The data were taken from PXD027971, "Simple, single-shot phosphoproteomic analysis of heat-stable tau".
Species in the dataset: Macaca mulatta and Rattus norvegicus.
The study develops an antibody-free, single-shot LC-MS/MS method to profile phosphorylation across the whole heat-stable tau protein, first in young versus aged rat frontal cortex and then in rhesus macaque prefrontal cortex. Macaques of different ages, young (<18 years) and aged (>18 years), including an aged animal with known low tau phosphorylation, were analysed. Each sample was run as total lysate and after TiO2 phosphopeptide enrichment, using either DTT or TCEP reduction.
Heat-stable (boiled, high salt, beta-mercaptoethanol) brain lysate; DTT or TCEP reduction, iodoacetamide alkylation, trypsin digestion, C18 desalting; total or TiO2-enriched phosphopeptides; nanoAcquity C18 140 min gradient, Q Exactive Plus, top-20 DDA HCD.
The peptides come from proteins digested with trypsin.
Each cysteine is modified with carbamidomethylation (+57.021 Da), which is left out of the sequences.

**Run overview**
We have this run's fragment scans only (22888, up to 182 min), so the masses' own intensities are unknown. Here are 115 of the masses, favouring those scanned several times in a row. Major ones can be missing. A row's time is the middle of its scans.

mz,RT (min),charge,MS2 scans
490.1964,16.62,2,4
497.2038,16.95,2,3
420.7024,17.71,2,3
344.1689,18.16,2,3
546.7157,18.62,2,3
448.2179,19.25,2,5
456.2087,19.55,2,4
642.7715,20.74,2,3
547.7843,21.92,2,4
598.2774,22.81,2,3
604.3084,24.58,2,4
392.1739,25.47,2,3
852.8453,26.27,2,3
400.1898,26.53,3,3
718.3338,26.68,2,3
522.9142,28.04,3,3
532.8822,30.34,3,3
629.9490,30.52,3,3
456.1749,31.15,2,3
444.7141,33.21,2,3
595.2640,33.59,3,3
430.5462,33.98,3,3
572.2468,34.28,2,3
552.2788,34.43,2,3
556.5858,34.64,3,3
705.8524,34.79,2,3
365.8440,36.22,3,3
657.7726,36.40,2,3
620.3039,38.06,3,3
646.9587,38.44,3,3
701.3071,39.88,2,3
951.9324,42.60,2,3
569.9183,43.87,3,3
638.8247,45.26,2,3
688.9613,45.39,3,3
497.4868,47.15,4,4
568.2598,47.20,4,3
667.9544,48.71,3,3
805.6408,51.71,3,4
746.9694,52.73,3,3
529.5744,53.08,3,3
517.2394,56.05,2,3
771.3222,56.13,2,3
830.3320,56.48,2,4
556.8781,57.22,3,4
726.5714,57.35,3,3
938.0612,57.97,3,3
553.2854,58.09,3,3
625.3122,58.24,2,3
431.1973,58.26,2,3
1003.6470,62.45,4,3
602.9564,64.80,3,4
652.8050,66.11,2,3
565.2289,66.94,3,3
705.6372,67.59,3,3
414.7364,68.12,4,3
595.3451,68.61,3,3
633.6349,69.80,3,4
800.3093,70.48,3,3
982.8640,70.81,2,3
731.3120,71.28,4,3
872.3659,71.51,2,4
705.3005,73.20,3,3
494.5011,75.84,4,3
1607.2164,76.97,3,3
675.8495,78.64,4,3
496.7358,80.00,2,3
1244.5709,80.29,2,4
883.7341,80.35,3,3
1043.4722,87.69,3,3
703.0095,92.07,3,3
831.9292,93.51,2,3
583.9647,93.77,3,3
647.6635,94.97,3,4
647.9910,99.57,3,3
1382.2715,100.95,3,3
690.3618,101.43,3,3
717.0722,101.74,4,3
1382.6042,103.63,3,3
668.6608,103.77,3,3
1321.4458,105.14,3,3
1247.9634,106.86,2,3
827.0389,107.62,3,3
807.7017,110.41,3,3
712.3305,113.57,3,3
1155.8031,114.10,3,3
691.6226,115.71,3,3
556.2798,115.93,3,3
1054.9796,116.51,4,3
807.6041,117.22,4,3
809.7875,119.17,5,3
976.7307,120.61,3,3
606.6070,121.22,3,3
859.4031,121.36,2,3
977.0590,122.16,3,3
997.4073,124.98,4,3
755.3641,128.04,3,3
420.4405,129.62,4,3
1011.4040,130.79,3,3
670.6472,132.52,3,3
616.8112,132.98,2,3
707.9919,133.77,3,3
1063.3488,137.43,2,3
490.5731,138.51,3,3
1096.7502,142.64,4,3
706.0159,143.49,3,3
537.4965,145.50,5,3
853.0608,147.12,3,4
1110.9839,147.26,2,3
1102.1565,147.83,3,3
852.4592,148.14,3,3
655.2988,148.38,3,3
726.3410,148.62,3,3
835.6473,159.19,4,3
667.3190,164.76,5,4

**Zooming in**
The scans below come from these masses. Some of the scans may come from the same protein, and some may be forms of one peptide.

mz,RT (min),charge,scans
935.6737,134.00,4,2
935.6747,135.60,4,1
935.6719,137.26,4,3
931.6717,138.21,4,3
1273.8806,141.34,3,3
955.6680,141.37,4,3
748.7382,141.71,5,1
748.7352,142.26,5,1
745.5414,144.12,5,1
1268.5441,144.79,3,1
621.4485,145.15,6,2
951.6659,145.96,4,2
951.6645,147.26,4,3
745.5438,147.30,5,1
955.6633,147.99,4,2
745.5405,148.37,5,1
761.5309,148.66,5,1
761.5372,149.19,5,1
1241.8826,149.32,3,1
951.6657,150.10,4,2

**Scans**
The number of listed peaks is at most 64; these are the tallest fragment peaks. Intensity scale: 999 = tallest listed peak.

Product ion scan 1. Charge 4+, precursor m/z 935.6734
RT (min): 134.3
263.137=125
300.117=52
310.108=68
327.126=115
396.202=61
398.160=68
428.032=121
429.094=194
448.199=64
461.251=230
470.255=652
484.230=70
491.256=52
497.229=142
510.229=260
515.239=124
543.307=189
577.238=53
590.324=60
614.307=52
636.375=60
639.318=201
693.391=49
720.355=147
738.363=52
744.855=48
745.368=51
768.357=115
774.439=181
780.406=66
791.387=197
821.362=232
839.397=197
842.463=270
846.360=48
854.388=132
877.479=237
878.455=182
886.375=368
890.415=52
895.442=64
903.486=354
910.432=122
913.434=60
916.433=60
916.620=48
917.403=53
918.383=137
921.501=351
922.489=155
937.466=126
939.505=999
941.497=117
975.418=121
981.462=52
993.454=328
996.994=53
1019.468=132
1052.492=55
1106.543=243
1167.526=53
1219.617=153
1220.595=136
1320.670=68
Putative IDs: {"GHDLSPLASDILTNTSGSM(ox)DEGDDY(ph)LPPTTPAVEK": "low", "GHDLSPLASDILTNTS(ph)GSM(ox)DEGDDYLPPTTPAVEK": "very low", "GHDLSPLASDILTNTSGS(ph)M(ox)DEGDDYLPPTTPAVEK": "very low", "GHDLSPLASDILTNT(ph)SGSM(ox)DEGDDYLPPTTPAVEK": "very low"}
Positional isomers that this scan does not fully resolve.
From: Microtubule-associated protein 2 (Map2, P15146, Rattus norvegicus)
Fragment annotation for the first candidate: b3 (310.108), b8++ (396.202), y9-H2O++ (461.251), y9++ (470.255), b10++ (497.229), b5 (510.229), y5 (543.307), b7 (720.355), b8 (791.387), y9-H2O (921.501), y9-NH3 (922.489), y9 (939.505), b10 (993.454), b11 (1106.543), b12 (1219.617), b13 (1320.670)

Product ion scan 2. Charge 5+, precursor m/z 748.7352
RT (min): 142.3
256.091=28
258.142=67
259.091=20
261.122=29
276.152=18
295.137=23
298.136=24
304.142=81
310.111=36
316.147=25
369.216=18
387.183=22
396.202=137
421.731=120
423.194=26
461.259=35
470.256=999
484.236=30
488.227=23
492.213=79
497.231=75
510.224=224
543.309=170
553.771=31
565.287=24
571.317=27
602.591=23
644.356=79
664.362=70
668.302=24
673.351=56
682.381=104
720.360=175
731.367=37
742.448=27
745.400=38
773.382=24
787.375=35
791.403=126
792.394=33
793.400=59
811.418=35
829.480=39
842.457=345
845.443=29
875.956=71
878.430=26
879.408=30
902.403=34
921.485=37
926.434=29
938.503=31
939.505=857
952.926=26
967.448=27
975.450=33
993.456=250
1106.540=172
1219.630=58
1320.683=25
Putative IDs: {"GHDLSPLASDILTNTS(ph)GSM(ox)DEGDDYLPPTTPAVEK": "very low", "GHDLSPLASDILTNTSGS(ph)M(ox)DEGDDYLPPTTPAVEK": "very low", "GHDLSPLASDILTNT(ph)SGSM(ox)DEGDDYLPPTTPAVEK": "very low", "GHDLSPLASDILTNTSGSM(ox)DEGDDY(ph)LPPTTPAVEK": "very low"}
Positional isomers that this scan does not fully resolve.
From: Microtubule-associated protein 2 (Map2, P15146, Rattus norvegicus)
Fragment annotation for the first candidate: y2-H2O (258.142), y2 (276.152), b6-H2O++ (295.137), internal-DLS-H2O (298.136), b6++ (304.142), b3 (310.111), internal-DLS (316.147), internal-LASD (387.183), b8++ (396.202), y8++ (421.731), b4 (423.194), y9++ (470.256), internal-PLASD (484.236), b10-H2O++ (488.227), b5-H2O (492.213), b10++ (497.231), b5 (510.224), y5 (543.309), b11++ (553.771), y6 (644.356), b7 (720.360), y7 (745.400), b8-H2O (773.382), b8 (791.403), y8 (842.457), b9 (878.430), y9 (939.505), b10-H2O (975.450), b10 (993.456), b11 (1106.540), b12 (1219.630)

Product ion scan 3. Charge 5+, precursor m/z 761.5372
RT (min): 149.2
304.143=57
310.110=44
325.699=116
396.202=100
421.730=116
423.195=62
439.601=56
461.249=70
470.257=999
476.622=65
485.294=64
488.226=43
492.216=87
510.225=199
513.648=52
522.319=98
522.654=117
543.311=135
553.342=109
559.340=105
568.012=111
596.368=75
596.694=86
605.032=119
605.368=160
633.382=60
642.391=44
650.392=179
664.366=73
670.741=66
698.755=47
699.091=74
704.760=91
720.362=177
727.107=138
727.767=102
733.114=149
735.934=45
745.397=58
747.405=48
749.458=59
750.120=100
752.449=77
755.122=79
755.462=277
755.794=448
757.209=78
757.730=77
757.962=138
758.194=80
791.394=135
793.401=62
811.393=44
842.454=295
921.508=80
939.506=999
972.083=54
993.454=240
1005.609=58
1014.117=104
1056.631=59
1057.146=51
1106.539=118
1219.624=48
Putative IDs: {"GHDLSPLASDILTNTS(ph)GS(ph)MDEGDDYLPPTTPAVEK": "very low", "GHDLSPLASDILTNT(ph)S(ph)GSMDEGDDYLPPTTPAVEK": "very low", "GHDLSPLASDILTNT(ph)SGS(ph)MDEGDDYLPPTTPAVEK": "very low", "GHDLSPLASDILT(ph)NTS(ph)GSMDEGDDYLPPTTPAVEK": "very low"}
Positional isomers that this scan does not fully resolve.
From: Microtubule-associated protein 2 (Map2, P15146, Rattus norvegicus), if the peptide is right
Fragment annotation for the first candidate: b6++ (304.143), b3 (310.110), b8++ (396.202), y8++ (421.730), b4 (423.195), y9-H2O++ (461.249), y9++ (470.257), b10-H2O++ (488.226), b5-H2O (492.216), b5 (510.225), y5 (543.311), b7 (720.362), y7 (745.397), y34^5 (750.120), b8 (791.394), y8 (842.454), y9 (939.506), b10 (993.454), b11 (1106.539), b12 (1219.624)

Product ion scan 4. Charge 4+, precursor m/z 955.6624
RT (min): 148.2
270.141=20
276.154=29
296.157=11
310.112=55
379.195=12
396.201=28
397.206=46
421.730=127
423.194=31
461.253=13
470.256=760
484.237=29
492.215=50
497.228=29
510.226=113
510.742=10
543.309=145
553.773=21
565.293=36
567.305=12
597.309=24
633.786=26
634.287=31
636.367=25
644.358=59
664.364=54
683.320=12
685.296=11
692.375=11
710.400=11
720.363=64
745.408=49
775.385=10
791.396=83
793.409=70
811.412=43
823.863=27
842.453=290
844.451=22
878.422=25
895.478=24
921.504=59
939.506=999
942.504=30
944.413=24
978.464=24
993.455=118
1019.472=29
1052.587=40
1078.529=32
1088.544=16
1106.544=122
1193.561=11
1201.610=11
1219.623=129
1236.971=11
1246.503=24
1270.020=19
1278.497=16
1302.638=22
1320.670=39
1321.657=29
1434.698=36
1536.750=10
Putative IDs: {"GHDLSPLASDILTNTS(ph)GS(ph)M(ox)DEGDDYLPPTTPAVEK": "very low", "GHDLSPLASDILTNT(ph)S(ph)GSM(ox)DEGDDYLPPTTPAVEK": "very low", "GHDLSPLASDILTNT(ph)SGS(ph)M(ox)DEGDDYLPPTTPAVEK": "very low", "GHDLSPLASDILTNTS(ph)GSM(ox)DEGDDY(ph)LPPTTPAVEK": "very low"}
Positional isomers that this scan does not fully resolve.
From: Microtubule-associated protein 2 (Map2, P15146, Rattus norvegicus), if the peptide is right
Fragment annotation for the first candidate: internal-TPA (270.141), y2 (276.154), internal-PPT (296.157), b3 (310.112), b8++ (396.201), internal-PPTT (397.206), y8++ (421.730), b4 (423.194), y9-H2O++ (461.253), y9++ (470.256), internal-PLASD (484.237), b5-H2O (492.215), b10++ (497.228), b5 (510.226), y5 (543.309), b11++ (553.773), internal-PPTTPA (565.293), internal-PTTPAV (567.305), y6 (644.358), b7 (720.363), y7 (745.408), b8 (791.396), y8 (842.453), b9 (878.422), y9-H2O (921.504), y9 (939.506), b10 (993.455), y10 (1052.587), b11 (1106.544), b12-H2O (1201.610), b12 (1219.623), b13 (1320.670), b14 (1434.698)

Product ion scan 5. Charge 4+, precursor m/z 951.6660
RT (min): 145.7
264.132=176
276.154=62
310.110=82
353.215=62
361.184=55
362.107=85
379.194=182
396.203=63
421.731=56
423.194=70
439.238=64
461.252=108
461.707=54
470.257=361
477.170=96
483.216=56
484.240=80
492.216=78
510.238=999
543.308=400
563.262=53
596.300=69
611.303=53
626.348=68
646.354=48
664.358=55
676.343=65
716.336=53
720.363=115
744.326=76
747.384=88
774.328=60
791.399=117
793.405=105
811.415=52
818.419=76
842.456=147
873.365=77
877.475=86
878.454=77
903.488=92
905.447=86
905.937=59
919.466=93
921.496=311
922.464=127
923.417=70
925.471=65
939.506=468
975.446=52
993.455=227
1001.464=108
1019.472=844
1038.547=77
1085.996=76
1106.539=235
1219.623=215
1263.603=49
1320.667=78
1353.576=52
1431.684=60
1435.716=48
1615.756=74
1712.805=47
Putative IDs: {"GHDLSPLASDILTNTS(ph)GS(ph)MDEGDDYLPPTTPAVEK": "very low", "GHDLSPLASDILTNT(ph)S(ph)GSMDEGDDYLPPTTPAVEK": "very low", "GHDLSPLASDILTNT(ph)SGS(ph)MDEGDDYLPPTTPAVEK": "very low", "GHDLSPLASDILTNTS(ph)GSMDEGDDY(ph)LPPTTPAVEK": "very low"}
Positional isomers that this scan does not fully resolve.
From: Microtubule-associated protein 2 (Map2, P15146, Rattus norvegicus), if the peptide is right
Fragment annotation for the first candidate: y2 (276.154), b3 (310.110), b8++ (396.203), y8++ (421.731), b4 (423.194), y9-H2O++ (461.252), y9++ (470.257), internal-PLASD (484.240), b5-H2O (492.216), y5 (543.308), y6-H2O (626.348), b7 (720.363), b8 (791.399), y8 (842.456), y9-H2O (921.496), y9 (939.506), b10-H2O (975.446), b10 (993.455), b11 (1106.539), b12 (1219.623), b13 (1320.667)

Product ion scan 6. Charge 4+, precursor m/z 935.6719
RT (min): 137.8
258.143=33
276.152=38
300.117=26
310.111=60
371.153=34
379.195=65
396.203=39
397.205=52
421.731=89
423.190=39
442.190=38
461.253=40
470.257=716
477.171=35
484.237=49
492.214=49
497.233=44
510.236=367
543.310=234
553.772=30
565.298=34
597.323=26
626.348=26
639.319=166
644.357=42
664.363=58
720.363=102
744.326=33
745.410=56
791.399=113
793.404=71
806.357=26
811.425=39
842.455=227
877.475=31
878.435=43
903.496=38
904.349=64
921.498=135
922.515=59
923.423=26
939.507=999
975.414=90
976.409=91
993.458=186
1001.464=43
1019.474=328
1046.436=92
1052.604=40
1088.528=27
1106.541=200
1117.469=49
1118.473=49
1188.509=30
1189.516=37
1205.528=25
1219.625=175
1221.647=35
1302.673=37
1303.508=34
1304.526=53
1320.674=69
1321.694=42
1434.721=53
Putative IDs: {"GHDLSPLASDILTNTS(ph)GSM(ox)DEGDDYLPPTTPAVEK": "very low", "GHDLSPLASDILTNTSGS(ph)M(ox)DEGDDYLPPTTPAVEK": "very low", "GHDLSPLASDILTNTSGSM(ox)DEGDDY(ph)LPPTTPAVEK": "very low", "GHDLSPLASDILTNT(ph)SGSM(ox)DEGDDYLPPTTPAVEK": "very low"}
Positional isomers that this scan does not fully resolve.
From: Microtubule-associated protein 2 (Map2, P15146, Rattus norvegicus)
Fragment annotation for the first candidate: y2-H2O (258.143), y2 (276.152), b3 (310.111), b8++ (396.203), internal-PPTT (397.205), y8++ (421.731), y9-H2O++ (461.253), y9++ (470.257), internal-PLASD (484.237), b5-H2O (492.214), b10++ (497.233), y5 (543.310), b11++ (553.772), internal-PPTTPA (565.298), internal-PLASDI (597.323), y6-H2O (626.348), y6 (644.357), b7 (720.363), y7 (745.410), b8 (791.399), y8 (842.455), b9 (878.435), y9-H2O (921.498), y9 (939.507), b10 (993.458), b20-NH3++ (1046.436), b11-H2O (1088.528), b11 (1106.541), b12 (1219.625), b13-H2O (1302.673), b13 (1320.674), b14 (1434.721)

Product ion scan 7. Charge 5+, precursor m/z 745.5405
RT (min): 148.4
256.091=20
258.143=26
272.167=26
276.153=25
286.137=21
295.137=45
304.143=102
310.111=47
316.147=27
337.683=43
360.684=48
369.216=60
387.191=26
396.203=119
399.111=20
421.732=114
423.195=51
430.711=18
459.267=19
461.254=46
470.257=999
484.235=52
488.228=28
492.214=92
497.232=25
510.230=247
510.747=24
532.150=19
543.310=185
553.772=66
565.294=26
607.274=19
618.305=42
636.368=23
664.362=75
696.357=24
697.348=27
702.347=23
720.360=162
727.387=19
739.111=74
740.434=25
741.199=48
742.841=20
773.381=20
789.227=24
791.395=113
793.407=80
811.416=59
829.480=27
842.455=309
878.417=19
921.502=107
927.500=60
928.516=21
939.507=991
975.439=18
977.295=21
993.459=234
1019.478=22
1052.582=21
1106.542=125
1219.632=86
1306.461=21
Putative IDs: {"GHDLSPLASDILTNTSGSMDEGDDY(ph)LPPTTPAVEK": "very low", "GHDLSPLASDILTNTS(ph)GSMDEGDDYLPPTTPAVEK": "very low", "GHDLSPLASDILTNTSGS(ph)MDEGDDYLPPTTPAVEK": "very low", "GHDLSPLASDILTNT(ph)SGSMDEGDDYLPPTTPAVEK": "very low"}
Positional isomers that this scan does not fully resolve.
From: Microtubule-associated protein 2 (Map2, P15146, Rattus norvegicus), if the peptide is right
Fragment annotation for the first candidate: y2-H2O (258.143), y2 (276.153), b6-H2O++ (295.137), b6++ (304.143), b3 (310.111), internal-DLS (316.147), b7++ (360.684), b8++ (396.203), y8++ (421.732), b4 (423.195), b9-H2O++ (430.711), y9-H2O++ (461.254), y9++ (470.257), internal-PLASD (484.235), b10-H2O++ (488.228), b5-H2O (492.214), b10++ (497.232), b5 (510.230), y5 (543.310), b11++ (553.772), internal-PPTTPA (565.294), b6 (607.274), b7-H2O (702.347), b7 (720.360), y7-H2O (727.387), b8-H2O (773.381), b8 (791.395), y8 (842.455), y9-H2O (921.502), y9 (939.507), b10-H2O (975.439), b10 (993.459), y10 (1052.582), b11 (1106.542), b12 (1219.632)

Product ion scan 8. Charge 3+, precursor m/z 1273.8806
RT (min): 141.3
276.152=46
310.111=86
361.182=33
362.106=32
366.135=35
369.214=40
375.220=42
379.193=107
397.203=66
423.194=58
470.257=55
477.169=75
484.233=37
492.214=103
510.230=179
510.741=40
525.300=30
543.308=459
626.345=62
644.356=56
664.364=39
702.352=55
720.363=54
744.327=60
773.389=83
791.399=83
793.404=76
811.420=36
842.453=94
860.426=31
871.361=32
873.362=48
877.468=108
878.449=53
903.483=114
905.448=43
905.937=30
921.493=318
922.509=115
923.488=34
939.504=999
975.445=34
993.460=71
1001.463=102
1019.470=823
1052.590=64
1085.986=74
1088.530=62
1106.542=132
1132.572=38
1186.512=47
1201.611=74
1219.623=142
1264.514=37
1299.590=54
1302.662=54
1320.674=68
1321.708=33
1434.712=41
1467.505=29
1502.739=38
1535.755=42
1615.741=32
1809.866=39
Putative IDs: {"GHDLSPLASDILTNTS(ph)GS(ph)M(ox)DEGDDYLPPTTPAVEK": "low", "GHDLSPLASDILTNTSGS(ph)M(ox)DEGDDY(ph)LPPTTPAVEK": "very low", "GHDLSPLASDILTNTS(ph)GSM(ox)DEGDDY(ph)LPPTTPAVEK": "very low"}
Positional isomers that this scan does not fully resolve.
From: Microtubule-associated protein 2 (Map2, P15146, Rattus norvegicus)
Fragment annotation for the first candidate: y2 (276.152), b3 (310.111), y3 (375.220), internal-PPTT (397.203), b4 (423.194), y9++ (470.257), internal-PLASD (484.233), b5-H2O (492.214), b5 (510.230), y5-H2O (525.300), y5 (543.308), y6-H2O (626.345), y6 (644.356), b7-H2O (702.352), b7 (720.363), b8-H2O (773.389), b8 (791.399), y8 (842.453), b9-H2O (860.426), y9-H2O (921.493), y9 (939.504), b10-H2O (975.445), b10 (993.460), y10 (1052.590), b11-H2O (1088.530), b11 (1106.542), b12-H2O (1201.611), b12 (1219.623), b13-H2O (1302.662), b13 (1320.674), b14 (1434.712), y14 (1502.739), b15 (1535.755)

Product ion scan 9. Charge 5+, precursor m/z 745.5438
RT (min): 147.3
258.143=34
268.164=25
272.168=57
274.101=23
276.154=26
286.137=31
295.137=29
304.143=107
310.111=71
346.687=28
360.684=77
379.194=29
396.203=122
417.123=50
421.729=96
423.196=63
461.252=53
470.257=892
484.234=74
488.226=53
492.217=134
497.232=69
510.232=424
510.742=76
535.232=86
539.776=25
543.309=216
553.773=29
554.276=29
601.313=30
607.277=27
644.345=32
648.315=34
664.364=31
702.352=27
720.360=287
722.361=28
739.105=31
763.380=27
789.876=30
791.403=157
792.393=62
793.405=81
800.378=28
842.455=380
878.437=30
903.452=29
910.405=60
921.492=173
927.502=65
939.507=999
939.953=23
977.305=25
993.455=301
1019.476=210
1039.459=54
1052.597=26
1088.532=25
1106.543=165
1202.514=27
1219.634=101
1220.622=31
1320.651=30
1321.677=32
Putative IDs: {"GHDLSPLASDILTNTSGSMDEGDDY(ph)LPPTTPAVEK": "low", "GHDLSPLASDILTNTS(ph)GSMDEGDDYLPPTTPAVEK": "very low", "GHDLSPLASDILTNTSGS(ph)MDEGDDYLPPTTPAVEK": "very low", "GHDLSPLASDILTNT(ph)SGSMDEGDDYLPPTTPAVEK": "very low"}
Positional isomers that this scan does not fully resolve.
From: Microtubule-associated protein 2 (Map2, P15146, Rattus norvegicus)
Fragment annotation for the first candidate: y2-H2O (258.143), internal-PAV (268.164), internal-ASD (274.101), y2 (276.154), b6-H2O++ (295.137), b6++ (304.143), b3 (310.111), b7++ (360.684), b8++ (396.203), internal-DEGD (417.123), y8++ (421.729), b4 (423.196), y9-H2O++ (461.252), y9++ (470.257), internal-PLASD (484.234), b10-H2O++ (488.226), b5-H2O (492.217), b10++ (497.232), b5 (510.232), y5 (543.309), b11++ (553.773), b11++ iso1 (554.276), b12-H2O++ (601.313), b6 (607.277), y6 (644.345), y11++ (648.315), b7-H2O (702.352), b7 (720.360), b8 (791.403), y8 (842.455), b9 (878.437), y9-H2O (921.492), y9 (939.507), b10 (993.455), y10 (1052.597), b11-H2O (1088.532), b11 (1106.543), b12 (1219.634), b13 (1320.651)

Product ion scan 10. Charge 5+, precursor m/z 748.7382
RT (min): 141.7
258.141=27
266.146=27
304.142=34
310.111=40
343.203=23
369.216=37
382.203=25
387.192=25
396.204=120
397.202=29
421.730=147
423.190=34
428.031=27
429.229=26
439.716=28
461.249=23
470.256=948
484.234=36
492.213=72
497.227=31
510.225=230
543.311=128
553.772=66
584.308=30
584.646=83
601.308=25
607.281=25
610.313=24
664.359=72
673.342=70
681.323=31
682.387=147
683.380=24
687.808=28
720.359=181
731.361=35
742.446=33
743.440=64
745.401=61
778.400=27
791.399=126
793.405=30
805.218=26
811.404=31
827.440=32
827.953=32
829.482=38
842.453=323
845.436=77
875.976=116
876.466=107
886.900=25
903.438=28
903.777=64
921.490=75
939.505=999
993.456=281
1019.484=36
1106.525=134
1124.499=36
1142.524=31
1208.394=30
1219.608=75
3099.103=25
Putative IDs: {"GHDLSPLASDILTNTSGSM(ox)DEGDDY(ph)LPPTTPAVEK": "very low", "GHDLSPLASDILTNTS(ph)GSM(ox)DEGDDYLPPTTPAVEK": "very low", "GHDLSPLASDILTNTSGS(ph)M(ox)DEGDDYLPPTTPAVEK": "very low", "GHDLSPLASDILTNT(ph)SGSM(ox)DEGDDYLPPTTPAVEK": "very low"}
Positional isomers that this scan does not fully resolve.
From: Microtubule-associated protein 2 (Map2, P15146, Rattus norvegicus), if the peptide is right
Fragment annotation for the first candidate: y2-H2O (258.141), b6++ (304.142), b3 (310.111), b8++ (396.204), internal-PPTT (397.202), y8++ (421.730), b4 (423.190), y4-NH3 (429.229), b9++ (439.716), y9-H2O++ (461.249), y9++ (470.256), internal-PLASD (484.234), b5-H2O (492.213), b10++ (497.227), b5 (510.225), y5 (543.311), b11++ (553.772), b12-H2O++ (601.308), b6 (607.281), b12++ (610.313), b7 (720.359), y7 (745.401), b8 (791.399), y8 (842.453), y9-H2O (921.490), y9 (939.505), b10 (993.456), b12 (1219.608)

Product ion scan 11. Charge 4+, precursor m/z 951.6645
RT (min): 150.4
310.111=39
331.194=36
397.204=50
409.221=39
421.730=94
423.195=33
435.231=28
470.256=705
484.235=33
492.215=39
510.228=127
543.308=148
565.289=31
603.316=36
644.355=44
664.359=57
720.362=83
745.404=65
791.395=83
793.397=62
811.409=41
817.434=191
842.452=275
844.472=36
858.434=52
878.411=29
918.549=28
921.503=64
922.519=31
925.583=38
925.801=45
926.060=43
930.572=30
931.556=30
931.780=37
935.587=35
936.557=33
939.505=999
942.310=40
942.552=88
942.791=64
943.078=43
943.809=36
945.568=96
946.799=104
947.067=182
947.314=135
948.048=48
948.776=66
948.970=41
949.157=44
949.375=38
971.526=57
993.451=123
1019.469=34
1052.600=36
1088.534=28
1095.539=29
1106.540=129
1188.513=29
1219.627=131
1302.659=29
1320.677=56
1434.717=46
Putative IDs: {"GHDLSPLASDILTNTS(ph)GS(ph)MDEGDDYLPPTTPAVEK": "very low", "GHDLSPLASDILTNT(ph)SGS(ph)MDEGDDYLPPTTPAVEK": "very low", "GHDLSPLASDILTNT(ph)S(ph)GSMDEGDDYLPPTTPAVEK": "very low", "GHDLSPLASDILTNTS(ph)GSMDEGDDY(ph)LPPTTPAVEK": "very low"}
Positional isomers that this scan does not fully resolve.
From: Microtubule-associated protein 2 (Map2, P15146, Rattus norvegicus), if the peptide is right
Fragment annotation for the first candidate: b3 (310.111), internal-PPTT (397.204), y8++ (421.730), b4 (423.195), y9++ (470.256), internal-PLASD (484.235), b5-H2O (492.215), b5 (510.228), y5 (543.308), internal-PPTTPA (565.289), y6 (644.355), b7 (720.362), y7 (745.404), b8 (791.395), y8 (842.452), y9-H2O (921.503), y9 (939.505), b10 (993.451), y10 (1052.600), b11-H2O (1088.534), b11 (1106.540), b12 (1219.627), b13-H2O (1302.659), b13 (1320.677), b14 (1434.717)

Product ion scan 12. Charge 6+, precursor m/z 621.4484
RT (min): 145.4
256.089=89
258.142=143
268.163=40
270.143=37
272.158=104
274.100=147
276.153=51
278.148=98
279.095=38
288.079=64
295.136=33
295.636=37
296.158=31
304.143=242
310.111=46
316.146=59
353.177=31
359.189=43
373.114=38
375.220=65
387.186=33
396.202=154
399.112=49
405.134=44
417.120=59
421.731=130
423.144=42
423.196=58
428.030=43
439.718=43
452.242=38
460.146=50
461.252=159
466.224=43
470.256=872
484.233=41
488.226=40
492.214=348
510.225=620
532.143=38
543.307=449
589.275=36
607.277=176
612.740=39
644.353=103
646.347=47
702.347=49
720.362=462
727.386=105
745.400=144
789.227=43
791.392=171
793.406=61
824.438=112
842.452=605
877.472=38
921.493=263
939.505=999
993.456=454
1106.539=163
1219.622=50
Putative IDs: {"GHDLSPLASDILTNTS(ph)GSMDEGDDYLPPTTPAVEK": "very low", "GHDLSPLASDILTNTSGS(ph)MDEGDDYLPPTTPAVEK": "very low", "GHDLSPLASDILTNT(ph)SGSMDEGDDYLPPTTPAVEK": "very low", "GHDLSPLASDILT(ph)NTSGSMDEGDDYLPPTTPAVEK": "very low"}
Positional isomers that this scan does not fully resolve.
From: Microtubule-associated protein 2 (Map2, P15146, Rattus norvegicus)
Fragment annotation for the first candidate: internal-ASD-H2O (256.089), y2-H2O (258.142), internal-PAV (268.163), internal-TPA (270.143), y5++ (272.158), internal-ASD (274.100), y2 (276.153), internal-PPT-H2O (278.148), internal-DY (279.095), internal-GDD (288.079), b6-H2O++ (295.136), internal-PPT (296.158), b6++ (304.143), b3 (310.111), internal-DLS (316.146), y3 (375.220), internal-LASD (387.186), b8++ (396.202), internal-DEGD (417.120), y8++ (421.731), b4 (423.196), b9++ (439.718), y9-H2O++ (461.252), y9++ (470.256), internal-PLASD (484.233), b10-H2O++ (488.226), b5-H2O (492.214), b5 (510.225), y5 (543.307), b6 (607.277), y6 (644.353), b7-H2O (702.347), b7 (720.362), y7-H2O (727.386), y7 (745.400), b8 (791.392), y8-H2O (824.438), y8 (842.452), y9-H2O (921.493), y9 (939.505), b10 (993.456), b11 (1106.539), b12 (1219.622)

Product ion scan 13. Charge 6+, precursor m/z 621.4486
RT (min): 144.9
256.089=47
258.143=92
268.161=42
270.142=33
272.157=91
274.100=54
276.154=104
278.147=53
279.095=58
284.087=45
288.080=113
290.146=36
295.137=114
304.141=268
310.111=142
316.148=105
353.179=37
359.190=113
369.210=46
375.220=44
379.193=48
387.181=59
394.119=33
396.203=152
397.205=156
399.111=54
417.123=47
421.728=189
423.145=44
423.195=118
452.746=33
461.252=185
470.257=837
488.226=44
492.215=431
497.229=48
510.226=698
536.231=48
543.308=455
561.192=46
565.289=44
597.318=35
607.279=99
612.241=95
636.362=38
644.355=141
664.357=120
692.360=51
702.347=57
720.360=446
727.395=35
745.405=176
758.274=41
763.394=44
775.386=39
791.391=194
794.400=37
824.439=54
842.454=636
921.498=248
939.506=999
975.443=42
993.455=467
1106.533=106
Putative IDs: {"GHDLSPLASDILT(ph)NTSGSMDEGDDYLPPTTPAVEK": "very low", "GHDLSPLASDILTNTS(ph)GSMDEGDDYLPPTTPAVEK": "very low", "GHDLSPLASDILTNTSGS(ph)MDEGDDYLPPTTPAVEK": "very low", "GHDLSPLASDILTNT(ph)SGSMDEGDDYLPPTTPAVEK": "very low"}
Positional isomers that this scan does not fully resolve.
From: Microtubule-associated protein 2 (Map2, P15146, Rattus norvegicus), if the peptide is right
Fragment annotation for the first candidate: internal-ASD-H2O (256.089), y2-H2O (258.143), internal-PAV (268.161), internal-TPA (270.142), y5++ (272.157), internal-ASD (274.100), y2 (276.154), internal-DY (279.095), internal-GDD (288.080), b6-H2O++ (295.137), b6++ (304.141), b3 (310.111), internal-DLS (316.148), internal-SPLA (369.210), y3 (375.220), internal-LASD (387.181), internal-DDY (394.119), b8++ (396.203), internal-PPTT (397.205), internal-DEGD (417.123), y8++ (421.728), b4 (423.195), y9-H2O++ (461.252), y9++ (470.257), b10-H2O++ (488.226), b5-H2O (492.215), b10++ (497.229), b5 (510.226), y5 (543.308), internal-PPTTPA (565.289), internal-PLASDI (597.318), b6 (607.279), y6 (644.355), b7-H2O (702.347), b7 (720.360), y7-H2O (727.395), y7 (745.405), b8 (791.391), y8-H2O (824.439), y8 (842.454), y9-H2O (921.498), y9 (939.506), b10-H2O (975.443), b10 (993.455), b11 (1106.533)

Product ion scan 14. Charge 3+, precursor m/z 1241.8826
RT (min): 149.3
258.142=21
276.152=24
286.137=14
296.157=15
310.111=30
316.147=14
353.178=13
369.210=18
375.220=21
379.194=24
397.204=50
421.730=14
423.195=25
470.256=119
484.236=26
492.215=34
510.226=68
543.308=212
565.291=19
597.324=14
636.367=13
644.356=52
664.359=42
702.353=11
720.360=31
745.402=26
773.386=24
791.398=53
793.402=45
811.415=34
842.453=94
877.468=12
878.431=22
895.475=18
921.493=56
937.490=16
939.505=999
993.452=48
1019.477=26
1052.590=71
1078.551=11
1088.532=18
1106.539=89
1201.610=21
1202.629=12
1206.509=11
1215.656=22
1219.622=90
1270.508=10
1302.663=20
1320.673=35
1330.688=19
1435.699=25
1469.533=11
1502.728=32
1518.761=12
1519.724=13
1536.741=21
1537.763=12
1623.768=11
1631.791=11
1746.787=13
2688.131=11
Putative IDs: {"GHDLSPLASDILTNTS(ph)GSMDEGDDYLPPTTPAVEK": "low", "GHDLSPLASDILTNTSGS(ph)MDEGDDYLPPTTPAVEK": "very low", "GHDLSPLASDILTNT(ph)SGSMDEGDDYLPPTTPAVEK": "very low"}
Positional isomers that this scan does not fully resolve.
From: Microtubule-associated protein 2 (Map2, P15146, Rattus norvegicus)
Fragment annotation for the first candidate: y2-H2O (258.142), y2 (276.152), internal-PPT (296.157), b3 (310.111), internal-DLS (316.147), internal-SPLA (369.210), y3 (375.220), internal-PPTT (397.204), y8++ (421.730), b4 (423.195), y9++ (470.256), internal-PLASD (484.236), b5-H2O (492.215), b5 (510.226), y5 (543.308), internal-PPTTPA (565.291), y6 (644.356), b7-H2O (702.353), b7 (720.360), y7 (745.402), b8-H2O (773.386), b8 (791.398), y8 (842.453), b9 (878.431), y9-H2O (921.493), y9 (939.505), b10 (993.452), y10 (1052.590), b11-H2O (1088.532), b11 (1106.539), b12-H2O (1201.610), y11 (1215.656), b12 (1219.622), b13-H2O (1302.663), b13 (1320.673), y12 (1330.688), y14 (1502.728), y16 (1746.787)

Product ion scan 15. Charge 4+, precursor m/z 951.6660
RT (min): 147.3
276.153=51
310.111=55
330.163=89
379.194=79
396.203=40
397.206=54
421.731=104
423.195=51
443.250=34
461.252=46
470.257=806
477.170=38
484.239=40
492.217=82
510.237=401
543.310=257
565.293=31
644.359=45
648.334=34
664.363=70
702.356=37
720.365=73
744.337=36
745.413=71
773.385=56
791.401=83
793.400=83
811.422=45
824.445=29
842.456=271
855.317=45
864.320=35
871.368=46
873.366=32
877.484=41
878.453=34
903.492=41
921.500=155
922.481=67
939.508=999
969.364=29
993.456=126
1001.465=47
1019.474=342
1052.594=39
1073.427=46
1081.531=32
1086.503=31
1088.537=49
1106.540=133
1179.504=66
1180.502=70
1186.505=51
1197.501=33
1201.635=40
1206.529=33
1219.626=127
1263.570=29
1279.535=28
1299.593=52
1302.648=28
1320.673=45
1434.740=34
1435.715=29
Putative IDs: {"GHDLSPLASDILTNTS(ph)GS(ph)MDEGDDYLPPTTPAVEK": "very low", "GHDLSPLASDILTNT(ph)SGS(ph)MDEGDDYLPPTTPAVEK": "very low", "GHDLSPLASDILTNT(ph)S(ph)GSMDEGDDYLPPTTPAVEK": "very low", "GHDLSPLASDILTNTS(ph)GSMDEGDDY(ph)LPPTTPAVEK": "very low"}
Positional isomers that this scan does not fully resolve.
From: Microtubule-associated protein 2 (Map2, P15146, Rattus norvegicus), if the peptide is right
Fragment annotation for the first candidate: y2 (276.153), b3 (310.111), b8++ (396.203), internal-PPTT (397.206), y8++ (421.731), b4 (423.195), internal-DILT (443.250), y9-H2O++ (461.252), y9++ (470.257), internal-PLASD (484.239), b5-H2O (492.217), y5 (543.310), internal-PPTTPA (565.293), y6 (644.359), b7-H2O (702.356), b7 (720.365), y7 (745.413), b8-H2O (773.385), b8 (791.401), y8-H2O (824.445), y8 (842.456), y9-H2O (921.500), y9-NH3 (922.481), y9 (939.508), b10 (993.456), y10 (1052.594), b11-H2O (1088.537), b11 (1106.540), b12 (1219.626), b13-H2O (1302.648), b13 (1320.673)

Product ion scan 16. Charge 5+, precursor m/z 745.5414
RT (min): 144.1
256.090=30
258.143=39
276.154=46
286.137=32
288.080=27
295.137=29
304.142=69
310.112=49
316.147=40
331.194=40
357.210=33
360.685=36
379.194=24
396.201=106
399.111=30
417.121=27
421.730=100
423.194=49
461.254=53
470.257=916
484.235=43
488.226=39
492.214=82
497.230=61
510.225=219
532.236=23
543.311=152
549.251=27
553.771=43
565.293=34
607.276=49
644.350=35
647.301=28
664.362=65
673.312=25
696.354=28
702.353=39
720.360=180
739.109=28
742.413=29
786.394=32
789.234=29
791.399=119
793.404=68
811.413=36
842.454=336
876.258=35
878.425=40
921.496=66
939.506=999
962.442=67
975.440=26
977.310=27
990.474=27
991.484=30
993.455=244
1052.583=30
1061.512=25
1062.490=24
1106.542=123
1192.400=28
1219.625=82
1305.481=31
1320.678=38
Putative IDs: {"GHDLSPLASDILTNTS(ph)GSMDEGDDYLPPTTPAVEK": "very low", "GHDLSPLASDILTNTSGS(ph)MDEGDDYLPPTTPAVEK": "very low", "GHDLSPLASDILTNTSGSMDEGDDY(ph)LPPTTPAVEK": "very low", "GHDLSPLASDILTNT(ph)SGSMDEGDDYLPPTTPAVEK": "very low"}
Positional isomers that this scan does not fully resolve.
From: Microtubule-associated protein 2 (Map2, P15146, Rattus norvegicus)
Fragment annotation for the first candidate: y2-H2O (258.143), y2 (276.154), internal-GDD (288.080), b6-H2O++ (295.137), b6++ (304.142), b3 (310.112), internal-DLS (316.147), y3-H2O (357.210), b7++ (360.685), b8++ (396.201), internal-DEGD (417.121), y8++ (421.730), b4 (423.194), y9-H2O++ (461.254), y9++ (470.257), internal-PLASD (484.235), b10-H2O++ (488.226), b5-H2O (492.214), b10++ (497.230), b5 (510.225), y5 (543.311), b11++ (553.771), internal-PPTTPA (565.293), b6 (607.276), y6 (644.350), b7-H2O (702.353), b7 (720.360), b8 (791.399), y8 (842.454), b9 (878.425), y9-H2O (921.496), y9 (939.506), b10-H2O (975.440), b10 (993.455), y10 (1052.583), b11 (1106.542), b12 (1219.625), b13 (1320.678)

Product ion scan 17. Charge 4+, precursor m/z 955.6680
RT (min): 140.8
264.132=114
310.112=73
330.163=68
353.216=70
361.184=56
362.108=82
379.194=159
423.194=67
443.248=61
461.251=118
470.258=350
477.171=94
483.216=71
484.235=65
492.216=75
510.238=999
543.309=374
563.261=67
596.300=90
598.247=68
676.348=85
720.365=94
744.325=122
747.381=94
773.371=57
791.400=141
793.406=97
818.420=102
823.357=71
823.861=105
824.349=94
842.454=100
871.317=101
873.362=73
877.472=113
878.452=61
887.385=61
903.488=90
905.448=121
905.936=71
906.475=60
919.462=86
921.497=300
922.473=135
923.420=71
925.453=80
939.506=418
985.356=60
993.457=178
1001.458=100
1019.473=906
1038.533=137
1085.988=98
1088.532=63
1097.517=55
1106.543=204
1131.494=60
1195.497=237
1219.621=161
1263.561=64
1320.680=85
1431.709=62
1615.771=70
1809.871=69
Putative IDs: {"GHDLSPLASDILTNTS(ph)GS(ph)M(ox)DEGDDYLPPTTPAVEK": "very low", "GHDLSPLASDILTNT(ph)S(ph)GSM(ox)DEGDDYLPPTTPAVEK": "very low", "GHDLSPLASDILTNT(ph)SGS(ph)M(ox)DEGDDYLPPTTPAVEK": "very low", "GHDLSPLASDILTNTS(ph)GSM(ox)DEGDDY(ph)LPPTTPAVEK": "very low"}
Positional isomers that this scan does not fully resolve.
From: Microtubule-associated protein 2 (Map2, P15146, Rattus norvegicus), if the peptide is right
Fragment annotation for the first candidate: b3 (310.112), b4 (423.194), internal-DILT (443.248), y9-H2O++ (461.251), y9++ (470.258), internal-PLASD (484.235), b5-H2O (492.216), y5 (543.309), b7 (720.365), b8 (791.400), y8 (842.454), y9-H2O (921.497), y9-NH3 (922.473), y9 (939.506), b10 (993.457), b11-H2O (1088.532), b11 (1106.543), b12 (1219.621), b13 (1320.680)

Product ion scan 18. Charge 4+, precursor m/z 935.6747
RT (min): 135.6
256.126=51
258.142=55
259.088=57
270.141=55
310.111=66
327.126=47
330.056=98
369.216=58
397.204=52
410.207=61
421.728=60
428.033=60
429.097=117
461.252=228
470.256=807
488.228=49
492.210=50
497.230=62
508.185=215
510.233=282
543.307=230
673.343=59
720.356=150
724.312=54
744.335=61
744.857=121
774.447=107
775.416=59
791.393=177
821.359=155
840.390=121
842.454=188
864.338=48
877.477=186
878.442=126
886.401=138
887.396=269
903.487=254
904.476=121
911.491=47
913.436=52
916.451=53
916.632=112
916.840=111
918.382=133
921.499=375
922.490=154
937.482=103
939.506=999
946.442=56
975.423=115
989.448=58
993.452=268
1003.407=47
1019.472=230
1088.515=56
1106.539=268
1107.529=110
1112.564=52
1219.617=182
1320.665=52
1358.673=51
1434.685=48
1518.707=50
Putative IDs: {"GHDLSPLASDILTNTSGSM(ox)DEGDDY(ph)LPPTTPAVEK": "low", "GHDLSPLASDILTNTS(ph)GSM(ox)DEGDDYLPPTTPAVEK": "very low", "GHDLSPLASDILTNTSGS(ph)M(ox)DEGDDYLPPTTPAVEK": "very low", "GHDLSPLASDILTNT(ph)SGSM(ox)DEGDDYLPPTTPAVEK": "very low"}
Positional isomers that this scan does not fully resolve.
From: Microtubule-associated protein 2 (Map2, P15146, Rattus norvegicus)
Fragment annotation for the first candidate: y2-H2O (258.142), internal-TPA (270.141), b3 (310.111), internal-PPTT (397.204), y8++ (421.728), y9-H2O++ (461.252), y9++ (470.256), b10-H2O++ (488.228), b5-H2O (492.210), b10++ (497.230), b5 (510.233), y5 (543.307), b7 (720.356), b8 (791.393), y8 (842.454), y9-H2O (921.499), y9-NH3 (922.490), y9 (939.506), b10 (993.452), b11-H2O (1088.515), b11 (1106.539), b12 (1219.617), b13 (1320.665), b15-NH3 (1518.707)

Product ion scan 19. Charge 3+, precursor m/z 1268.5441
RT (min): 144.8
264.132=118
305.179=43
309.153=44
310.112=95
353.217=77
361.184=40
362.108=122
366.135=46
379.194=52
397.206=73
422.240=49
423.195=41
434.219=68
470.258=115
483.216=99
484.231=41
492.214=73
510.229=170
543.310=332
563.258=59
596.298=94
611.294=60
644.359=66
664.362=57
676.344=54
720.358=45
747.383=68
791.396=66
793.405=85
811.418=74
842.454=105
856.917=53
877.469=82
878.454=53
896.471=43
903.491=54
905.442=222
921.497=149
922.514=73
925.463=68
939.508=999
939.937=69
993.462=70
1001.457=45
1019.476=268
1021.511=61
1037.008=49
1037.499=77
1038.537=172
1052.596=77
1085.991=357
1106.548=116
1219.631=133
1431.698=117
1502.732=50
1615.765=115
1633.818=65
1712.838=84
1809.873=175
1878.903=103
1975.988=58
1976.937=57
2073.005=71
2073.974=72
Putative IDs: {"GHDLSPLASDILTNTS(ph)GS(ph)MDEGDDYLPPTTPAVEK": "very low", "GHDLSPLASDILTNT(ph)S(ph)GSMDEGDDYLPPTTPAVEK": "very low", "GHDLSPLASDILTNT(ph)SGS(ph)MDEGDDYLPPTTPAVEK": "very low", "GHDLSPLASDILT(ph)NTS(ph)GSMDEGDDYLPPTTPAVEK": "very low"}
Positional isomers that this scan does not fully resolve.
From: Microtubule-associated protein 2 (Map2, P15146, Rattus norvegicus), if the peptide is right
Fragment annotation for the first candidate: b3 (310.112), internal-PPTT (397.206), b4 (423.195), y9++ (470.258), b5-H2O (492.214), b5 (510.229), y5 (543.310), y6 (644.359), b7 (720.358), b8 (791.396), y8 (842.454), y9-H2O (921.497), y9 (939.508), b10 (993.462), y10 (1052.596), b11 (1106.548), b12 (1219.631), y14 (1502.732)

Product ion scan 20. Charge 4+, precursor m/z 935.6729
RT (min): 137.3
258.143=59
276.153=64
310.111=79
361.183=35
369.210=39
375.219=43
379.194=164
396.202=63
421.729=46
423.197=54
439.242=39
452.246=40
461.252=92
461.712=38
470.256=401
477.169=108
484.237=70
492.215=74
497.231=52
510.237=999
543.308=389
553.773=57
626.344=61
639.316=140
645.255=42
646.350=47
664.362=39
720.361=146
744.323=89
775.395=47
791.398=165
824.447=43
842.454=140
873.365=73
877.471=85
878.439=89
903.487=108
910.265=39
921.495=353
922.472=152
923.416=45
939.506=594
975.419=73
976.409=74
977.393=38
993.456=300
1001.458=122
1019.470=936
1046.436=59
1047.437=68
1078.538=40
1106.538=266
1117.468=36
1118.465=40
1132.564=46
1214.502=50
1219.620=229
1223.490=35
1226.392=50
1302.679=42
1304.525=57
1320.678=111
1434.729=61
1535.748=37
Putative IDs: {"GHDLSPLASDILTNTSGSM(ox)DEGDDYLPPTT(ph)PAVEK": "high", "GHDLSPLASDILTNTSGSM(ox)DEGDDYLPPT(ph)TPAVEK": "very low"}
Positional isomers that this scan does not fully resolve.
From: Microtubule-associated protein 2 (Map2, P15146, Rattus norvegicus)
Fragment annotation for the first candidate: y2-H2O (258.143), y2 (276.153), b3 (310.111), internal-SPLA (369.210), y3 (375.219), b8++ (396.202), b4 (423.197), y9-H3PO4++ (461.252), y8++ (461.712), internal-PPTT(ph) (477.169), internal-PLASD (484.237), b5-H2O (492.215), b10++ (497.231), y9++ (510.237), y5 (543.308), b11++ (553.773), y6-H3PO4 (626.344), internal-PPTT(ph)PA (645.255), b7 (720.361), b8 (791.398), y8-H3PO4 (824.447), b9 (878.439), y9-H3PO4 (921.495), b10 (993.456), y9-H2O (1001.458), y9 (1019.470), a11 (1078.538), b11 (1106.538), y10 (1132.564), b24-NH3++ (1214.502), b12 (1219.620), b13 (1320.678), b15 (1535.748)

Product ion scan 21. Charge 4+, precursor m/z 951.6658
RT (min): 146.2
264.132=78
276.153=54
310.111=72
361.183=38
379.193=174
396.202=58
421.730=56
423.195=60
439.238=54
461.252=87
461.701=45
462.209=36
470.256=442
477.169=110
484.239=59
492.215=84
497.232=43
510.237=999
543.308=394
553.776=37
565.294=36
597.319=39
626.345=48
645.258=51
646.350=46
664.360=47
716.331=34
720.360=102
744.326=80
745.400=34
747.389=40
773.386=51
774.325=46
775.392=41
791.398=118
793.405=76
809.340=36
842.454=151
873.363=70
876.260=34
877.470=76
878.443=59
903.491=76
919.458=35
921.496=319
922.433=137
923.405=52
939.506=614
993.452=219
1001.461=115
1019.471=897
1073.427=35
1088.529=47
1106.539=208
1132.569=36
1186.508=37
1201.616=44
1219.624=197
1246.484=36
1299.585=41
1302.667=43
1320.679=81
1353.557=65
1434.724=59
Putative IDs: {"GHDLSPLASDILTNTS(ph)GSMDEGDDYLPPTT(ph)PAVEK": "very low", "GHDLSPLASDILTNTSGS(ph)MDEGDDYLPPTT(ph)PAVEK": "very low", "GHDLSPLASDILTNT(ph)SGSMDEGDDYLPPTT(ph)PAVEK": "very low", "GHDLSPLASDILTNTSGSMDEGDDY(ph)LPPTT(ph)PAVEK": "very low"}
Positional isomers that this scan does not fully resolve.
From: Microtubule-associated protein 2 (Map2, P15146, Rattus norvegicus), if the peptide is right
Fragment annotation for the first candidate: y2 (276.153), b3 (310.111), b8++ (396.202), b4 (423.195), y9-H3PO4++ (461.252), internal-PPTT(ph) (477.169), internal-PLASD (484.239), b5-H2O (492.215), b10++ (497.232), y9++ (510.237), y5 (543.308), b11++ (553.776), internal-PLASDI (597.319), y6-H3PO4 (626.345), internal-PPTT(ph)PA (645.258), b7 (720.360), b8-H2O (773.386), b8 (791.398), y9-H3PO4 (921.496), y8 (922.433), b10 (993.452), y9-H2O (1001.461), y9 (1019.471), b11-H2O (1088.529), b11 (1106.539), y10 (1132.569), b12-H2O (1201.616), b12 (1219.624), b24-NH3++ (1246.484), b13-H2O (1302.667), b13 (1320.679), b14 (1434.724)

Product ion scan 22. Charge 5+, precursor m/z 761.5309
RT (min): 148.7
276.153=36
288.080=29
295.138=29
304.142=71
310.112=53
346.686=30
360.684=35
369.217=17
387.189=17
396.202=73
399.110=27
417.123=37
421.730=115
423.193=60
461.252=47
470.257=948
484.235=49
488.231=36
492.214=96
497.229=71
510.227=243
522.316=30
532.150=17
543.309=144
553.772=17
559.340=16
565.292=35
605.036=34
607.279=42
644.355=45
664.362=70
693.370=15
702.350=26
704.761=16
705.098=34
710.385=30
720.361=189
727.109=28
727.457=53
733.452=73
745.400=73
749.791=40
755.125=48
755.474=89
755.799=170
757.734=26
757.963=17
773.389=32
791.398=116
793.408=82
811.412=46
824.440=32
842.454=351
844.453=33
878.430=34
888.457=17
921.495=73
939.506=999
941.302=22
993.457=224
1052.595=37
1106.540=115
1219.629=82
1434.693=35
Putative IDs: {"GHDLSPLASDILTNTS(ph)GS(ph)MDEGDDYLPPTTPAVEK": "very low", "GHDLSPLASDILTNT(ph)SGS(ph)MDEGDDYLPPTTPAVEK": "very low", "GHDLSPLASDILTNT(ph)S(ph)GSMDEGDDYLPPTTPAVEK": "very low", "GHDLSPLASDILTNTS(ph)GSMDEGDDY(ph)LPPTTPAVEK": "very low"}
Positional isomers that this scan does not fully resolve.
From: Microtubule-associated protein 2 (Map2, P15146, Rattus norvegicus), if the peptide is right
Fragment annotation for the first candidate: y2 (276.153), internal-GDD (288.080), b6-H2O++ (295.138), b6++ (304.142), b3 (310.112), b7++ (360.684), b8++ (396.202), internal-DEGD (417.123), y8++ (421.730), b4 (423.193), y9-H2O++ (461.252), y9++ (470.257), internal-PLASD (484.235), b10-H2O++ (488.231), b5-H2O (492.214), b10++ (497.229), b5 (510.227), y5 (543.309), b11++ (553.772), internal-PPTTPA (565.292), b6 (607.279), y6 (644.355), b7-H2O (702.350), b7 (720.361), y7 (745.400), b8-H2O (773.389), b8 (791.398), y8-H2O (824.440), y8 (842.454), b9 (878.430), y9-H2O (921.495), y9 (939.506), b10 (993.457), y10 (1052.595), b11 (1106.540), b12 (1219.629)

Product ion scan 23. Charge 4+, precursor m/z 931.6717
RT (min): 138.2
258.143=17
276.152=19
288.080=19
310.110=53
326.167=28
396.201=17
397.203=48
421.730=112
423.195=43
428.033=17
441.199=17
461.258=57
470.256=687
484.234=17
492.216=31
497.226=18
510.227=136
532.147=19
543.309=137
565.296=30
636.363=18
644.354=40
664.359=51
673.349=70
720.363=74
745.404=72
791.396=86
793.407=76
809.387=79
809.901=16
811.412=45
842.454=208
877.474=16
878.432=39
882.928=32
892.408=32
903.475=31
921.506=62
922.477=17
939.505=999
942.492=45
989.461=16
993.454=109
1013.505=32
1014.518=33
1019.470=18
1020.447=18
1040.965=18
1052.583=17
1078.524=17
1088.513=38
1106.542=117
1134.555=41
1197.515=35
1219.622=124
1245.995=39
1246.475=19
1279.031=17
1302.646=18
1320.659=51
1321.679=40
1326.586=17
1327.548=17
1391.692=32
Putative IDs: {"GHDLSPLASDILTNTS(ph)GSMDEGDDYLPPTTPAVEK": "very low", "GHDLSPLASDILTNTSGS(ph)MDEGDDYLPPTTPAVEK": "very low", "GHDLSPLASDILTNT(ph)SGSMDEGDDYLPPTTPAVEK": "very low", "GHDLSPLASDILTNTSGSMDEGDDY(ph)LPPTTPAVEK": "very low"}
Positional isomers that this scan does not fully resolve.
From: Microtubule-associated protein 2 (Map2, P15146, Rattus norvegicus)
Fragment annotation for the first candidate: y2-H2O (258.143), y2 (276.152), internal-GDD (288.080), b3 (310.110), b8++ (396.201), internal-PPTT (397.203), y8++ (421.730), b4 (423.195), y9-H2O++ (461.258), y9++ (470.256), internal-PLASD (484.234), b5-H2O (492.216), b10++ (497.226), b5 (510.227), y5 (543.309), internal-PPTTPA (565.296), y6 (644.354), b7 (720.363), y7 (745.404), b8 (791.396), y8 (842.454), b9 (878.432), y9-H2O (921.506), y9-NH3 (922.477), y9 (939.505), b10 (993.454), y10 (1052.583), b11-H2O (1088.513), b11 (1106.542), b12 (1219.622), b24-H2O++ (1245.995), b24-NH3++ (1246.475), b13-H2O (1302.646), b13 (1320.659)

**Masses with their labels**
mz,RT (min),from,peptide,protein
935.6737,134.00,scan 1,GHDLSPLASDILTNTSGSM(ox)DEGDDY(ph)LPPTTPAVEK (site uncertain),Map2
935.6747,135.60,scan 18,GHDLSPLASDILTNTSGSM(ox)DEGDDY(ph)LPPTTPAVEK (site uncertain),Map2
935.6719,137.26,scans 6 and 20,GHDLSPLASDILTNTSGSM(ox)DEGDDYLPPTT(ph)PAVEK (site uncertain),Map2
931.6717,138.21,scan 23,GHDLSPLASDILTNTS(ph)GSMDEGDDYLPPTTPAVEK (site uncertain),Map2
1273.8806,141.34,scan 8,GHDLSPLASDILTNTS(ph)GS(ph)M(ox)DEGDDYLPPTTPAVEK (site uncertain),Map2
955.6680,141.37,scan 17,GHDLSPLASDILTNTS(ph)GS(ph)M(ox)DEGDDYLPPTTPAVEK (only a guess),"Map2, if the peptide is right"
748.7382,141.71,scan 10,GHDLSPLASDILTNTSGSM(ox)DEGDDY(ph)LPPTTPAVEK (only a guess),"Map2, if the peptide is right"
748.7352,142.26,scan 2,GHDLSPLASDILTNTS(ph)GSM(ox)DEGDDYLPPTTPAVEK (site uncertain),Map2
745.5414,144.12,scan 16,GHDLSPLASDILTNTS(ph)GSMDEGDDYLPPTTPAVEK (site uncertain),Map2
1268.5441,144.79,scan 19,GHDLSPLASDILTNTS(ph)GS(ph)MDEGDDYLPPTTPAVEK (only a guess),"Map2, if the peptide is right"
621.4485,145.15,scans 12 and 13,GHDLSPLASDILTNTS(ph)GSMDEGDDYLPPTTPAVEK (site uncertain),Map2
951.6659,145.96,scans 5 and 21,GHDLSPLASDILTNTS(ph)GSMDEGDDYLPPTT(ph)PAVEK (only a guess),"Map2, if the peptide is right"
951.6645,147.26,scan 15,GHDLSPLASDILTNTS(ph)GS(ph)MDEGDDYLPPTTPAVEK (only a guess),"Map2, if the peptide is right"
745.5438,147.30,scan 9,GHDLSPLASDILTNTSGSMDEGDDY(ph)LPPTTPAVEK (site uncertain),Map2
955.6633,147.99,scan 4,GHDLSPLASDILTNTS(ph)GS(ph)M(ox)DEGDDYLPPTTPAVEK (only a guess),"Map2, if the peptide is right"
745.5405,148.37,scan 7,GHDLSPLASDILTNTSGSMDEGDDY(ph)LPPTTPAVEK (only a guess),"Map2, if the peptide is right"
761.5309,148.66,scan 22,GHDLSPLASDILTNTS(ph)GS(ph)MDEGDDYLPPTTPAVEK (only a guess),"Map2, if the peptide is right"
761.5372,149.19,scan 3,GHDLSPLASDILTNTS(ph)GS(ph)MDEGDDYLPPTTPAVEK (only a guess),"Map2, if the peptide is right"
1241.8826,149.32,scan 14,GHDLSPLASDILTNTS(ph)GSMDEGDDYLPPTTPAVEK (site uncertain),Map2
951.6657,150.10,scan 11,GHDLSPLASDILTNTS(ph)GS(ph)MDEGDDYLPPTTPAVEK (only a guess),"Map2, if the peptide is right"